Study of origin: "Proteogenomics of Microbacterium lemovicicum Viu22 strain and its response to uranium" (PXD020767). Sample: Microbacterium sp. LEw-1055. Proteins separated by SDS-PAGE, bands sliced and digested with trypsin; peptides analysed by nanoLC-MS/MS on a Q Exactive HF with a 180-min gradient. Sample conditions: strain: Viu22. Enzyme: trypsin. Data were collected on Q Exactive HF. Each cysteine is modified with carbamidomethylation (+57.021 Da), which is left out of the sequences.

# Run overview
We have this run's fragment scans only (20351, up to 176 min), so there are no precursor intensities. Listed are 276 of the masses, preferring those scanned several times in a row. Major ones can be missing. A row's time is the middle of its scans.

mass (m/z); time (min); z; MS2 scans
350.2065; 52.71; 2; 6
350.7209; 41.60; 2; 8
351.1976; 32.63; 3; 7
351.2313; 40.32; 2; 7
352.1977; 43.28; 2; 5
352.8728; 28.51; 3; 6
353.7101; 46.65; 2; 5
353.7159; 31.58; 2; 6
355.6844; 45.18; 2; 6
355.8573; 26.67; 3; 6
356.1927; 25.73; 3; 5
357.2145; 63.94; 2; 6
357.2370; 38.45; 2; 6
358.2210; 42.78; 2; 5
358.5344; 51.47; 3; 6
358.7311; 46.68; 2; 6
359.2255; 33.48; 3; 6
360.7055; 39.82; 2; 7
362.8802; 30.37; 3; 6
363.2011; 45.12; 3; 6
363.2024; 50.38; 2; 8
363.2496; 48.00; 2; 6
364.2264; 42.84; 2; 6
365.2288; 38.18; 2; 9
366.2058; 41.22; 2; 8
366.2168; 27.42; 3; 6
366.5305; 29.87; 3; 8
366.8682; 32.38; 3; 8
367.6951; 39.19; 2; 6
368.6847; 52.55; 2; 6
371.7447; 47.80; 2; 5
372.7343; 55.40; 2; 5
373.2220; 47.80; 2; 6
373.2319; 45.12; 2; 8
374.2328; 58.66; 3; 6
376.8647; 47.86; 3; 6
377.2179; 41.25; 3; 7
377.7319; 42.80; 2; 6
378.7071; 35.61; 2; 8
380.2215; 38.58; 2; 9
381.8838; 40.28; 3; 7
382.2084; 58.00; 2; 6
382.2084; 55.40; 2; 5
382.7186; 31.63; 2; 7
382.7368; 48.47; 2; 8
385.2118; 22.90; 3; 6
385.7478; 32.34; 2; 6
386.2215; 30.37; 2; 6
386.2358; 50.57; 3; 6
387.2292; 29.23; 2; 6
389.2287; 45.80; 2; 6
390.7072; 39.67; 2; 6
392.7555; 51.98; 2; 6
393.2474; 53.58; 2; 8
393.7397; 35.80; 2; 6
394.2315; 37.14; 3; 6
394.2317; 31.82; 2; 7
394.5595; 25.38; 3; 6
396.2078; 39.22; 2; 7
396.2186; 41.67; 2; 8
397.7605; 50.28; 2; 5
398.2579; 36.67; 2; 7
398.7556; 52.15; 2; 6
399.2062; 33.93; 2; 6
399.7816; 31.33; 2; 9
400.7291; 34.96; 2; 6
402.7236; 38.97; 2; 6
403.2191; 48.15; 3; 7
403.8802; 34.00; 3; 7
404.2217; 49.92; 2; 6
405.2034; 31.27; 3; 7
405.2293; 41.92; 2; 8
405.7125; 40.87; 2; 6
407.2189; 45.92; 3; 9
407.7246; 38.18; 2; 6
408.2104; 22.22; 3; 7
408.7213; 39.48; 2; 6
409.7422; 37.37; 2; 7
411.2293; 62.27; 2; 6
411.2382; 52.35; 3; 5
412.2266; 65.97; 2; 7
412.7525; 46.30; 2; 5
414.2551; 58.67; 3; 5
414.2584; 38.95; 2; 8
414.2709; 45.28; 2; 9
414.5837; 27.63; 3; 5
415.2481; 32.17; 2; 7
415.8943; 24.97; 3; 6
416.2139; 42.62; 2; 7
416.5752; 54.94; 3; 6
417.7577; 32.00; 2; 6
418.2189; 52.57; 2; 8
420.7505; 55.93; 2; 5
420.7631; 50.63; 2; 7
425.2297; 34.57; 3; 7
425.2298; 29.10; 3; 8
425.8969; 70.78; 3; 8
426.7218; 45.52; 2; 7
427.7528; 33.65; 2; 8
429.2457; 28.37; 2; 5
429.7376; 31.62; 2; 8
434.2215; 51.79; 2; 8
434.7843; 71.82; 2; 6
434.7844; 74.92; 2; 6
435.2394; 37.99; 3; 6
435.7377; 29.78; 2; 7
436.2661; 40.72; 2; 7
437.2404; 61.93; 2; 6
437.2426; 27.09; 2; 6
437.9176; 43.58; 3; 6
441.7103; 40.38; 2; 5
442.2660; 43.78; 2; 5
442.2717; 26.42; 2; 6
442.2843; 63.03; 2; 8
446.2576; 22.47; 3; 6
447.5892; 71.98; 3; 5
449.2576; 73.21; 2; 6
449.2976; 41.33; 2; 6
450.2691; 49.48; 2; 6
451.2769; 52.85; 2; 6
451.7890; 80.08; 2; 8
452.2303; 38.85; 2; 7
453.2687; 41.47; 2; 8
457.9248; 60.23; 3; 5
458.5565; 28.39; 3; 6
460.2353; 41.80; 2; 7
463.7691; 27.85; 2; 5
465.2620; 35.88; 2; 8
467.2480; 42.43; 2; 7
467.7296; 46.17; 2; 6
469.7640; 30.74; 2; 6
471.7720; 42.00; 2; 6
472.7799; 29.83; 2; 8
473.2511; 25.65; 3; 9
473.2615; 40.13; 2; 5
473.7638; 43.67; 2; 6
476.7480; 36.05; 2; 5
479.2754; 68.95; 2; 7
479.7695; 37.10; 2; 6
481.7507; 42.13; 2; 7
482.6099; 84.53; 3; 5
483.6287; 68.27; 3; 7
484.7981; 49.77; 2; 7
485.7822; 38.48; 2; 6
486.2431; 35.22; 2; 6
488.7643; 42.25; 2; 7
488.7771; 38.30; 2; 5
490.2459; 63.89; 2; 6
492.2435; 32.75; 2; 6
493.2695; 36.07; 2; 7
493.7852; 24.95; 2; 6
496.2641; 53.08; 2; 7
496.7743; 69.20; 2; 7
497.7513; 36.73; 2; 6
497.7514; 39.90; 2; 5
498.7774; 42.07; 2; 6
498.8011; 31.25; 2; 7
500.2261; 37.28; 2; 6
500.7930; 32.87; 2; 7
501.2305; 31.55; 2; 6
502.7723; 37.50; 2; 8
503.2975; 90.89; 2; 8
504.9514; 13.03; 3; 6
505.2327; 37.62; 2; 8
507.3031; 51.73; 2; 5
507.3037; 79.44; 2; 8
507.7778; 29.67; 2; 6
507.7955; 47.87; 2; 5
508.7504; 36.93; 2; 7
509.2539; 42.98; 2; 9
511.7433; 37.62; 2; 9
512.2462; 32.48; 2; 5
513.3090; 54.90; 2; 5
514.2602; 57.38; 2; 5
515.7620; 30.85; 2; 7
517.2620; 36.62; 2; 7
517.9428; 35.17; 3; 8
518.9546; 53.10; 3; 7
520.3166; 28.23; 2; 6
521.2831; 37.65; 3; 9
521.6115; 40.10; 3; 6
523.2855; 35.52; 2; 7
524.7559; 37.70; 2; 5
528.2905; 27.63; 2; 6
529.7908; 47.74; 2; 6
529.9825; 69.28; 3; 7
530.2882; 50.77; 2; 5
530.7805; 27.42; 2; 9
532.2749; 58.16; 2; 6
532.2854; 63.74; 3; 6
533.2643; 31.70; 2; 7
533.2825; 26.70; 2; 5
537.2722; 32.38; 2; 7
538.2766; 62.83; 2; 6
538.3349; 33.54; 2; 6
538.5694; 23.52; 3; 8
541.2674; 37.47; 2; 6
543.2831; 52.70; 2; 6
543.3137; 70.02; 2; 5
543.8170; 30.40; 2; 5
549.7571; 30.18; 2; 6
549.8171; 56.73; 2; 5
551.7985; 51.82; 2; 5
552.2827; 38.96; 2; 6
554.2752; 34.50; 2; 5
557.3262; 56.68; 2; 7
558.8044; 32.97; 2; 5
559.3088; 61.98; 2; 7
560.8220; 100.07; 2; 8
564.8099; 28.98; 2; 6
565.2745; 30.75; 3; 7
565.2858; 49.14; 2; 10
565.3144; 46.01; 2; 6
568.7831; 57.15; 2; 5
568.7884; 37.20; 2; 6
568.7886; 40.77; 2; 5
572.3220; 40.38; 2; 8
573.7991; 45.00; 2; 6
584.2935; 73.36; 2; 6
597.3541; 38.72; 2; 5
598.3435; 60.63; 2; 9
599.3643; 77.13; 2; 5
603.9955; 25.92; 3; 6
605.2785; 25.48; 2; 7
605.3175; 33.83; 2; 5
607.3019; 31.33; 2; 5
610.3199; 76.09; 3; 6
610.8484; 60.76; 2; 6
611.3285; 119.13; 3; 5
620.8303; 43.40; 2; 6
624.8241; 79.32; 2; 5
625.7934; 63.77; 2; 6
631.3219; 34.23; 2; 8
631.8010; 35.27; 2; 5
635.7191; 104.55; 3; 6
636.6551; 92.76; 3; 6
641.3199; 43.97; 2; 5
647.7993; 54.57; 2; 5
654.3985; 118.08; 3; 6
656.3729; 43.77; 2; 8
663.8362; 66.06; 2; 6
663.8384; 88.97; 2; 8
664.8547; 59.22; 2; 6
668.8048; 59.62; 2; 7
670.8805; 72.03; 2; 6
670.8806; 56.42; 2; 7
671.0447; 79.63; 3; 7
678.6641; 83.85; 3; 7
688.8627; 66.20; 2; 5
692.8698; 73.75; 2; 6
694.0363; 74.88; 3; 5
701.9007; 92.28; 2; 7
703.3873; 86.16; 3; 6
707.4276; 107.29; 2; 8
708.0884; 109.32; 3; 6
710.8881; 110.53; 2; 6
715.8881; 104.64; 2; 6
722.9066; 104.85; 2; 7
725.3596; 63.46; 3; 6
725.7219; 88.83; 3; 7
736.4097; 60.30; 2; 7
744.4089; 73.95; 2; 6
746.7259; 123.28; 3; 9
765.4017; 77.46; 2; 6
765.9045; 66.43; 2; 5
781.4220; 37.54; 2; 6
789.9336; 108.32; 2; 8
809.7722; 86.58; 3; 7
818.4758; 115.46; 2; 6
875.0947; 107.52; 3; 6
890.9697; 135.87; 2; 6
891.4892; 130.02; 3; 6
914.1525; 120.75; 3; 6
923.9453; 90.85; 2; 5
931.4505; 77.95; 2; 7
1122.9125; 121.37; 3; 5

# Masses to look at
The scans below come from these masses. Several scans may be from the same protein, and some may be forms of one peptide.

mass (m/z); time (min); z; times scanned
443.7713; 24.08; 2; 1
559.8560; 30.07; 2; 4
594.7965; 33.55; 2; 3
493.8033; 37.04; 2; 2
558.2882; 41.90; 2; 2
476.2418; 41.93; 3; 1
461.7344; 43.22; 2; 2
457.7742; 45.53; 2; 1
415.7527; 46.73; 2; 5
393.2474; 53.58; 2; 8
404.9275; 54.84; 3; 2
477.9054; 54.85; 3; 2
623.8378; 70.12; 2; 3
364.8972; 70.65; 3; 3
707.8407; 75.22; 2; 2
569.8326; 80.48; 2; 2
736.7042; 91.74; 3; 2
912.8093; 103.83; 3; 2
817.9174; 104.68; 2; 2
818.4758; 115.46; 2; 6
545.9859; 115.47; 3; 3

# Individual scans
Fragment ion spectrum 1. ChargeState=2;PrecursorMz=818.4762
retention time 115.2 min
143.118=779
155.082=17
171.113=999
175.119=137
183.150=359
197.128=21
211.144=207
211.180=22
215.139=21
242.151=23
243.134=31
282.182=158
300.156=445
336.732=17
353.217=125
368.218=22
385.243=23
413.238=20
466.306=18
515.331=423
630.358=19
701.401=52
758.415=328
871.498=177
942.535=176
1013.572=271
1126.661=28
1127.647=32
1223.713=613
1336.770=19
Fragment assignments: 175.12 y1+, 515.33 y5+, 630.36 y6+, 701.40 y7+, 758.42 y8+, 871.50 y9+, 942.54 y10+, 1013.57 y11+, 1126.66 y12+, 1223.71 y13+, 171.11 b2+, 300.16 b3+, 413.24 b4+, 143.12 a2+, 385.24 a4+, 183.15 internal LP-CO, 211.14 internal LP, 215.14 internal LE-CO, 242.15 internal ALG, 243.13 internal LE, 282.18 internal PIA, 353.22 internal PIAA
First choice: GLELPIAALGADGALVR [99%]

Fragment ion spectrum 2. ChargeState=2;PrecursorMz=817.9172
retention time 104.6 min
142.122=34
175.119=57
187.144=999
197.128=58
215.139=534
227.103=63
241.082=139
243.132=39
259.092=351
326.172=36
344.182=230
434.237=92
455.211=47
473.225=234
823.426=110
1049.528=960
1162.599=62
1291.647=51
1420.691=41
Fragment assignments: 175.12 y1+, 434.24 y4+, 823.43 y7+, 1049.53 y9+, 1162.60 y10+, 1291.65 y11+, 1420.69 y12+, 215.14 b2+, 344.18 b3+, 473.23 b4+, 197.13 b2-H2O+, 326.17 b3-H2O+, 455.21 b4-H2O+, 187.14 a2+, 227.10 internal PE, 241.08 internal EE-H2O, 243.13 internal IE, 259.09 internal EE
First choice: TIEEIPELFESATR [99%]

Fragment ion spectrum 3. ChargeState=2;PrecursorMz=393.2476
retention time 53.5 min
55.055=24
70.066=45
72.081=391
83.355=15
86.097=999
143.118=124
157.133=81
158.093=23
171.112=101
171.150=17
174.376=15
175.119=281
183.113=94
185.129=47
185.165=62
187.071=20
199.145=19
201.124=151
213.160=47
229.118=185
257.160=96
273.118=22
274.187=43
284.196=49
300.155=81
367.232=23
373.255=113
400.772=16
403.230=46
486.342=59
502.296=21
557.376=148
Fragment assignments: 175.12 y1+, 274.19 y2+, 373.26 y3+, 486.34 y4+, 557.38 y5+, 229.12 b2+, 300.16 b3+, 158.09 y1-NH3+, 257.16 y2-NH3+, 201.12 a2+, 157.13 internal AL-CO, 171.15 internal VV-CO, 185.13 internal AL, 185.17 internal LV-CO, 187.07 internal DA, 199.15 internal VV, 213.16 internal LV, 284.20 internal ALV, 72.08 immonium V, 86.10 immonium L/I
First choice: LDALVVR [99%]
Protein: Small ribosomal subunit protein uS4 (rpsD, A0A147ESQ4, Microbacterium testaceum)

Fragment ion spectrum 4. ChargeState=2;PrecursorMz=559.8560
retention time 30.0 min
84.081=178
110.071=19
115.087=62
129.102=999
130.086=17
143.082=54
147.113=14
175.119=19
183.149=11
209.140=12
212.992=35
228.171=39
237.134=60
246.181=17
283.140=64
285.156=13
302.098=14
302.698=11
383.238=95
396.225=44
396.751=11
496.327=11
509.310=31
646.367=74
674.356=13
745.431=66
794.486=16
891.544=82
Fragment assignments: 147.11 y1+, 246.18 y2+, 383.24 y3+, 496.33 y4+, 794.49 y7+, 891.54 y8+, 228.17 b2+, 129.10 y1-H2O+, 130.09 y1-NH3+, 84.08 immonium K-NH3, 110.07 immonium H
First choice: VKPGQLIHVK [90%]
Protein: a variant or close relative of Small ribosomal subunit protein uS4 (rpsD, A0A147ESQ4, Microbacterium testaceum)

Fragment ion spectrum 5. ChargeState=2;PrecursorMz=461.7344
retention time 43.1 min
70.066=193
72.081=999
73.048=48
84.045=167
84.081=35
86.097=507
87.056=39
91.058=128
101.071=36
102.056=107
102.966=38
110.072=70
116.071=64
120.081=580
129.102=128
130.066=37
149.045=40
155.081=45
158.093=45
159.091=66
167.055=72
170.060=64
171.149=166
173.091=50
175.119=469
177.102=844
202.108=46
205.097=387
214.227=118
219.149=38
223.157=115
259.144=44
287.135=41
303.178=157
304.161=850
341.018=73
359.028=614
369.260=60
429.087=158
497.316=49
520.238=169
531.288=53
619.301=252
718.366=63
Fragment assignments: 175.12 y1+, 520.24 y4+, 718.37 y6+, 205.10 b2+, 304.16 b3+, 619.30 b6+, 158.09 y1-NH3+, 287.14 y2-NH3+, 177.10 a2+, 72.08 immonium V, 84.05 immonium E-H2O, 102.06 immonium E, 120.08 immonium F
First choice: GFVVTDER [99%]

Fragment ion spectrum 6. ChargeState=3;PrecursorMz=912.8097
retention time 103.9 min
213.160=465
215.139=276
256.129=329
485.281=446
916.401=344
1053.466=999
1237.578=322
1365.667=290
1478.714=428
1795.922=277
Fragment assignments: 485.28 y4+, 916.40 y8+, 1053.47 y9+, 1237.58 y11+, 1365.67 y12+, 1478.71 y13+, 1795.92 y16+, 213.16 b2+, 215.14 internal IT
First choice: VITTAAGNNVAFVLQALHSNDDNPVR [90%]

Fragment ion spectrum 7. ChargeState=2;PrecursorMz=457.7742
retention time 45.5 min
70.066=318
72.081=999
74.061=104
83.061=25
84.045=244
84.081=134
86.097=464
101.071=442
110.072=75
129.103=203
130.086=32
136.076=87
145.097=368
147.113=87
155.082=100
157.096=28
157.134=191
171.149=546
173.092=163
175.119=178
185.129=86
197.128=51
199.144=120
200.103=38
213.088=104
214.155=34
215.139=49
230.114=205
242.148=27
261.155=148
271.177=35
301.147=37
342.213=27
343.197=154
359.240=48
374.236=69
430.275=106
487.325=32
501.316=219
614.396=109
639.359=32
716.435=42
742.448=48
Fragment assignments: 175.12 y1+, 359.24 y3+, 430.28 y4+, 501.32 y5+, 614.40 y6+, 742.45 y7+, 173.09 b2+, 301.15 b3+, 271.18 y2-NH3+, 342.21 y3-NH3+, 155.08 b2-H2O+, 74.06 a1+, 145.10 a2+, 84.05 immonium Q-NH3, 86.10 immonium L/I, 101.07 immonium Q
First choice: TAQLAAALR [99%]

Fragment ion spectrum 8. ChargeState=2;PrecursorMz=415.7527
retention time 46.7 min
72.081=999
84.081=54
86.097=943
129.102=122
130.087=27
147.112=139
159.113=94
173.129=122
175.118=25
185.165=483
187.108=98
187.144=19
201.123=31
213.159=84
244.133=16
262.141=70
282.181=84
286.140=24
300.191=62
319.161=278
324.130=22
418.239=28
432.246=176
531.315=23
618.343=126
Fragment assignments: 147.11 y1+, 262.14 y2+, 319.16 y3+, 432.25 y4+, 531.32 y5+, 618.34 y6+, 213.16 b2+, 300.19 b3+, 129.10 y1-H2O+, 130.09 y1-NH3+, 244.13 y2-H2O+, 282.18 b3-H2O+, 185.17 a2+, 159.11 internal SV-CO, 173.13 internal LS-CO, 187.11 internal SV, 201.12 internal LS, 286.14 internal IGD, 72.08 immonium V, 84.08 immonium K-NH3, 86.10 immonium L/I
First choice: VLSVIGDK [99%]
Protein: Large ribosomal subunit protein bL17 (rplQ, A0A147F560, Microbacterium testaceum)

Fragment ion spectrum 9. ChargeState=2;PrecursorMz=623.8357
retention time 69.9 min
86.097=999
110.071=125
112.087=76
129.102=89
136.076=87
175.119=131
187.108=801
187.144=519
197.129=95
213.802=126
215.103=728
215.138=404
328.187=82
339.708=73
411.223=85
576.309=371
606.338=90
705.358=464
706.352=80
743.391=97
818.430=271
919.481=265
Fragment assignments: 175.12 y1+, 576.31 y6+, 705.36 y7+, 818.43 y8+, 919.48 y9+, 215.10 b2+, 328.19 b3+, 411.22 b4-H2O+, 187.11 a2+, 187.14 internal LT-CO, 197.13 internal LT-H2O, 215.14 internal LT, 86.10 immonium L/I, 112.09 immonium R-NH3
First choice: DVLTIEGSVASR [99%]

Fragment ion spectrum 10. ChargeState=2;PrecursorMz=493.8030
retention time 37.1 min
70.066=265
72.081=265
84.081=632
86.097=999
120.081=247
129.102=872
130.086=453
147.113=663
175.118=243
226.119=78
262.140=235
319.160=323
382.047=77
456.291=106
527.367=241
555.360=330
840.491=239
Relative to scan 8, this peptide measures about 156.10 Da heavier. Shared peaks include scan 8's y1+, y2+ and y3+. Shifted by that mass: scan 8's b3+ to 456.29 (b4+ here).
Fragment assignments: 147.11 y1+, 262.14 y2+, 319.16 y3+, 456.29 b4+, 555.36 b5+, 840.49 b8+, 129.10 y1-H2O+, 130.09 y1-NH3+, 527.37 a5+, 72.08 immonium V, 84.08 immonium K-NH3, 86.10 immonium L/I
First choice: RVLSVIGDK [99%]
Protein: Large ribosomal subunit protein bL17 (rplQ, A0A147F560, Microbacterium testaceum)

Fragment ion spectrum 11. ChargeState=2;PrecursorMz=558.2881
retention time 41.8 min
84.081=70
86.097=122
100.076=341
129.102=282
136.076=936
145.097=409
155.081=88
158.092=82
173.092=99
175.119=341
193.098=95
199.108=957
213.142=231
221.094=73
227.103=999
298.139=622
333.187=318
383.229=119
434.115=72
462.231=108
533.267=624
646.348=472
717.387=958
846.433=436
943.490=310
Fragment assignments: 175.12 y1+, 333.19 y3+, 462.23 y4+, 533.27 y5+, 646.35 y6+, 717.39 y7+, 846.43 y8+, 943.49 y9+, 173.09 b2+, 158.09 y1-NH3+, 155.08 b2-H2O+, 145.10 a2+, 199.11 internal TP, 227.10 internal PE, 298.14 internal PEA, 86.10 immonium L/I
First choice: ATPEALAESAR [99%]

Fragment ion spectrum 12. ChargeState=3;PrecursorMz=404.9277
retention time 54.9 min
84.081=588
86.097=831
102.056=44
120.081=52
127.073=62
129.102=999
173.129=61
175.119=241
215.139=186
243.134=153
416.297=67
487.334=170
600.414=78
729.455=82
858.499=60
Fragment assignments: 175.12 y1+, 416.30 y3+, 487.33 y4+, 600.41 y5+, 729.46 y6+, 858.50 y7+, 215.14 internal LE-CO, 243.13 internal LE, 84.08 immonium K-NH3, 86.10 immonium L/I, 102.06 immonium E
First choice: LKLEELALKR [99%]

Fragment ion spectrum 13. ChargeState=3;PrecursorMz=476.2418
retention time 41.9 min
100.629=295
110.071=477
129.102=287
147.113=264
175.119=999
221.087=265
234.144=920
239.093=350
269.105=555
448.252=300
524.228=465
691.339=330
Fragment assignments: 175.12 y1+, 448.25 y4+, 691.34 y6+, 269.11 b2+, 524.23 b5+, 110.07 immonium H
First choice: HMSPAVLNEATTR [90%]

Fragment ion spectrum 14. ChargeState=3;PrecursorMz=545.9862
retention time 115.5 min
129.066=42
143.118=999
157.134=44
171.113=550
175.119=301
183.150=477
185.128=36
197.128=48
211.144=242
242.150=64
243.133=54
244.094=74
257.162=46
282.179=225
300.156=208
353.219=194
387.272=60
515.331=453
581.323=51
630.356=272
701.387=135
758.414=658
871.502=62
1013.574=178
The same neutral mass as scan 1, at another charge and at about the same time. Recurring here: that scan's b2+, b3+, y1+, y5+, y6+, y8+, y9+ and y11+.
Fragment assignments: 175.12 y1+, 387.27 y3+, 515.33 y5+, 630.36 y6+, 758.41 y8+, 871.50 y9+, 1013.57 y11+, 171.11 b2+, 300.16 b3+, 257.16 y2-NH3+, 143.12 a2+, 129.07 internal GA, 157.13 internal IA-CO, 183.15 internal LP-CO, 185.13 internal IA, 211.14 internal LP, 242.15 internal ALG, 243.13 internal LE, 244.09 internal GAD, 282.18 internal PIA, 353.22 internal PIAA
First choice: GLELPIAALGADGALVR [99%]

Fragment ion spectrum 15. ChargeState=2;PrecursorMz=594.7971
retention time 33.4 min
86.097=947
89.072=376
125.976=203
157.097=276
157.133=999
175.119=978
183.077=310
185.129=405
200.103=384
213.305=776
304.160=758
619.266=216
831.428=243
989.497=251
Fragment assignments: 175.12 y1+, 304.16 y2+, 619.27 y5+, 831.43 y7+, 989.50 y9+, 200.10 b2+, 183.08 b2-NH3+, 157.13 internal AL-CO, 185.13 internal AL, 86.10 immonium L/I
First choice: AQSALVEADER [99%]

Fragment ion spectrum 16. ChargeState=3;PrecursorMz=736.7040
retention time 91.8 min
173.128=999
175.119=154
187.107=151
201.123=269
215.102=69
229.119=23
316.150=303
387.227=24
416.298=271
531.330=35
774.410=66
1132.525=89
Fragment assignments: 175.12 y1+, 416.30 y3+, 531.33 y4+, 774.41 y13++, 201.12 b2+, 316.15 b3+, 173.13 a2+, 187.11 internal DV-CO, 215.10 internal DV, 229.12 internal ID
First choice: SIDVMDPTSELGRFEDKIR [90%]

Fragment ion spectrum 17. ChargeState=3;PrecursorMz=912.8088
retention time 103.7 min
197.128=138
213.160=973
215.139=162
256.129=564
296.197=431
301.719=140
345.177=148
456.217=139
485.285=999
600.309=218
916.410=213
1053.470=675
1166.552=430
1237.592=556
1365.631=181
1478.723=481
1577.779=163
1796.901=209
Same precursor as scan 6 and at about the same time. Shared peaks include scan 6's b2+, y4+, y8+, y9+, y11+ and y13+.
Fragment assignments: 485.29 y4+, 600.31 y5+, 916.41 y8+, 1053.47 y9+, 1166.55 y10+, 1237.59 y11+, 1365.63 y12+, 1478.72 y13+, 1577.78 y14+, 213.16 b2+, 296.20 b3-H2O+, 197.13 internal PV, 215.14 internal IT, 345.18 internal TTAA
First choice: VITTAAGNNVAFVLQALHSNDDNPVR [90%]

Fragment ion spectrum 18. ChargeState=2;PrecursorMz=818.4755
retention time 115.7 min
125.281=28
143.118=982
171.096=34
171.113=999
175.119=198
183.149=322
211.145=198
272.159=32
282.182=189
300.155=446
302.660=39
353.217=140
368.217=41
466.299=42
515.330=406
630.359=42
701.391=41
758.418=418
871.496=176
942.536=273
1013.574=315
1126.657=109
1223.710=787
Same neutral mass as scan 14, in a different charge state and at about the same time. Shared peaks include that scan's b2+, b3+, y1+, y5+, y6+, y8+, y9+ and y11+.
Fragment assignments: 175.12 y1+, 515.33 y5+, 630.36 y6+, 701.39 y7+, 758.42 y8+, 871.50 y9+, 942.54 y10+, 1013.57 y11+, 1126.66 y12+, 1223.71 y13+, 171.11 b2+, 300.16 b3+, 143.12 a2+, 272.16 a3+, 183.15 internal LP-CO, 211.15 internal LP, 282.18 internal PIA, 353.22 internal PIAA, 466.30 internal PIAAL
First choice: GLELPIAALGADGALVR [99%]

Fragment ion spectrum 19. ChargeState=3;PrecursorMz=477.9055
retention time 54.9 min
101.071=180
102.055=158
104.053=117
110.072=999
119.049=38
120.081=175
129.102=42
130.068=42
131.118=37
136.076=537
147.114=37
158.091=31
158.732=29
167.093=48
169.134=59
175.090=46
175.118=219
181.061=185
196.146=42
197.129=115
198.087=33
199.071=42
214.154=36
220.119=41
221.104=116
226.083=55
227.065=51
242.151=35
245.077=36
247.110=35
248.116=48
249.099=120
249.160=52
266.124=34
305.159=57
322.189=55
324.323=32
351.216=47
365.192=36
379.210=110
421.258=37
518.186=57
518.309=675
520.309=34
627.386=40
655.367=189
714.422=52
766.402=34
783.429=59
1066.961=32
Fragment assignments: 175.12 y1+, 322.19 y2+, 421.26 y3+, 518.31 y4+, 655.37 y5+, 783.43 y6+, 158.09 y1-NH3+, 305.16 y2-NH3+, 766.40 y6-NH3+, 226.08 b2-H2O+, 227.07 b2-NH3+, 518.19 b4-H2O+, 101.07 a1+, 169.13 internal PV-CO, 197.13 internal PV, 214.15 internal LQ-CO, 242.15 internal LQ, 245.08 internal DE, 266.12 internal QH, 379.21 internal LQH, 102.06 immonium E, 110.07 immonium H, 120.08 immonium F, 136.08 immonium Y
First choice: QDEYLQHPVFR [99%]

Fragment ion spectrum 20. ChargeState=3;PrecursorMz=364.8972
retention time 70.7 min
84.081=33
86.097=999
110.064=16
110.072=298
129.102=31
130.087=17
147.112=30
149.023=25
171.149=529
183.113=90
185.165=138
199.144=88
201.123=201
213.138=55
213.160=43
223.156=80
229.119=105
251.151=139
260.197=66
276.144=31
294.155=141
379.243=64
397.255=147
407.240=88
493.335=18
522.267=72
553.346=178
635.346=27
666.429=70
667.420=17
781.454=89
Fragment assignments: 147.11 y1+, 260.20 y2+, 397.26 y3+, 553.35 y5+, 666.43 y6+, 781.45 y7+, 199.14 b2+, 129.10 y1-H2O+, 130.09 y1-NH3+, 379.24 y3-H2O+, 171.15 a2+, 185.17 internal VL-CO, 201.12 internal LD-CO, 213.16 internal VL, 223.16 internal HL-CO, 229.12 internal LD, 251.15 internal HL, 294.16 internal GVH, 407.24 internal IGVH, 84.08 immonium K-NH3, 86.10 immonium L/I, 110.07 immonium H
First choice: VVLDIGVHLK [99%]

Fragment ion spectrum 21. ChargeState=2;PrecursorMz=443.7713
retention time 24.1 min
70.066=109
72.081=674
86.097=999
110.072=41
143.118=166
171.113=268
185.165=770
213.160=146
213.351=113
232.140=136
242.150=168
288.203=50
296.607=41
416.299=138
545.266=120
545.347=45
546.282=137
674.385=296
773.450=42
Fragment assignments: 416.30 y3+, 545.35 y4+, 674.39 y5+, 773.45 y6+, 213.16 b2+, 185.17 a2+, 72.08 immonium V, 86.10 immonium L/I
First choice: LVEELRK [98%]
Protein: Large ribosomal subunit protein uL29 (rpmC, A0A147EWG0, Microbacterium testaceum)

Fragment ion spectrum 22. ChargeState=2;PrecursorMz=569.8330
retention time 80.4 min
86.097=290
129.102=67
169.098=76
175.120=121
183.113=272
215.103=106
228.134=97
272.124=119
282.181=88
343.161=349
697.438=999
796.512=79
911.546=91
Fragment assignments: 175.12 y1+, 697.44 y6+, 796.51 y7+, 911.55 y8+, 228.13 b3+, 343.16 b4+, 169.10 internal PA, 215.10 internal VD, 272.12 internal GVD, 282.18 internal PAL, 86.10 immonium L/I
First choice: AGVDVPALLQR [90%]

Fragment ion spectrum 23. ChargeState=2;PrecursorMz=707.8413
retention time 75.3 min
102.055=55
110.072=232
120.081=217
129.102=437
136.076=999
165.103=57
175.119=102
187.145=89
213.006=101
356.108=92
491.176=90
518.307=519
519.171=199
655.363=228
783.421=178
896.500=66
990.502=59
Relative to scan 19, this peptide measures about 17.03 Da lighter. Recurring here: that scan's y1+, y4+, y5+ and y6+.
Fragment assignments: 175.12 y1+, 518.31 y4+, 655.36 y5+, 783.42 y6+, 896.50 y7+, 356.11 b3+, 519.17 b4+, 491.18 a4+, 102.06 immonium E, 110.07 immonium H, 120.08 immonium F, 136.08 immonium Y
First choice: [Gln->pyro-Glu]-QDEYLQHPVFR [99%]

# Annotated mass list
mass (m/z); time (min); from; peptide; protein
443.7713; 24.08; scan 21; LVEELRK; rpmC
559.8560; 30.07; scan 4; VKPGQLIHVK; a variant or close relative of rpsD
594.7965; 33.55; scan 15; AQSALVEADER; -
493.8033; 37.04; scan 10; RVLSVIGDK; rplQ
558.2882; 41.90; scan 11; ATPEALAESAR; -
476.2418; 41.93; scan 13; HMSPAVLNEATTR; -
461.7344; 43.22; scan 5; GFVVTDER; -
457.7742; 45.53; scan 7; TAQLAAALR; -
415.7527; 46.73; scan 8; VLSVIGDK; rplQ
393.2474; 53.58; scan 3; LDALVVR; rpsD
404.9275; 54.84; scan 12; LKLEELALKR; -
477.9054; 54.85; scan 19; QDEYLQHPVFR; -
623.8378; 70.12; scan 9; DVLTIEGSVASR; -
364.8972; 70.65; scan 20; VVLDIGVHLK; -
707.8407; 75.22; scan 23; [Gln->pyro-Glu]-QDEYLQHPVFR; -
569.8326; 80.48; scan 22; AGVDVPALLQR; -
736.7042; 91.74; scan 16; SIDVMDPTSELGRFEDKIR; -
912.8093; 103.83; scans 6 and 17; VITTAAGNNVAFVLQALHSNDDNPVR; -
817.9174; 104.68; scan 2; TIEEIPELFESATR; -
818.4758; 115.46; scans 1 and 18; GLELPIAALGADGALVR; -
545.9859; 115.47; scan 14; GLELPIAALGADGALVR; -

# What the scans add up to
- Scans 3 and 4: 2 peptides of Small ribosomal subunit protein uS4 (rpsD, A0A147ESQ4, Microbacterium testaceum) or of its close relatives.
- Scans 8 and 10: 2 peptides of Large ribosomal subunit protein bL17 (rplQ, A0A147F560, Microbacterium testaceum). These scans cover residues 65-73 of its 186 residues.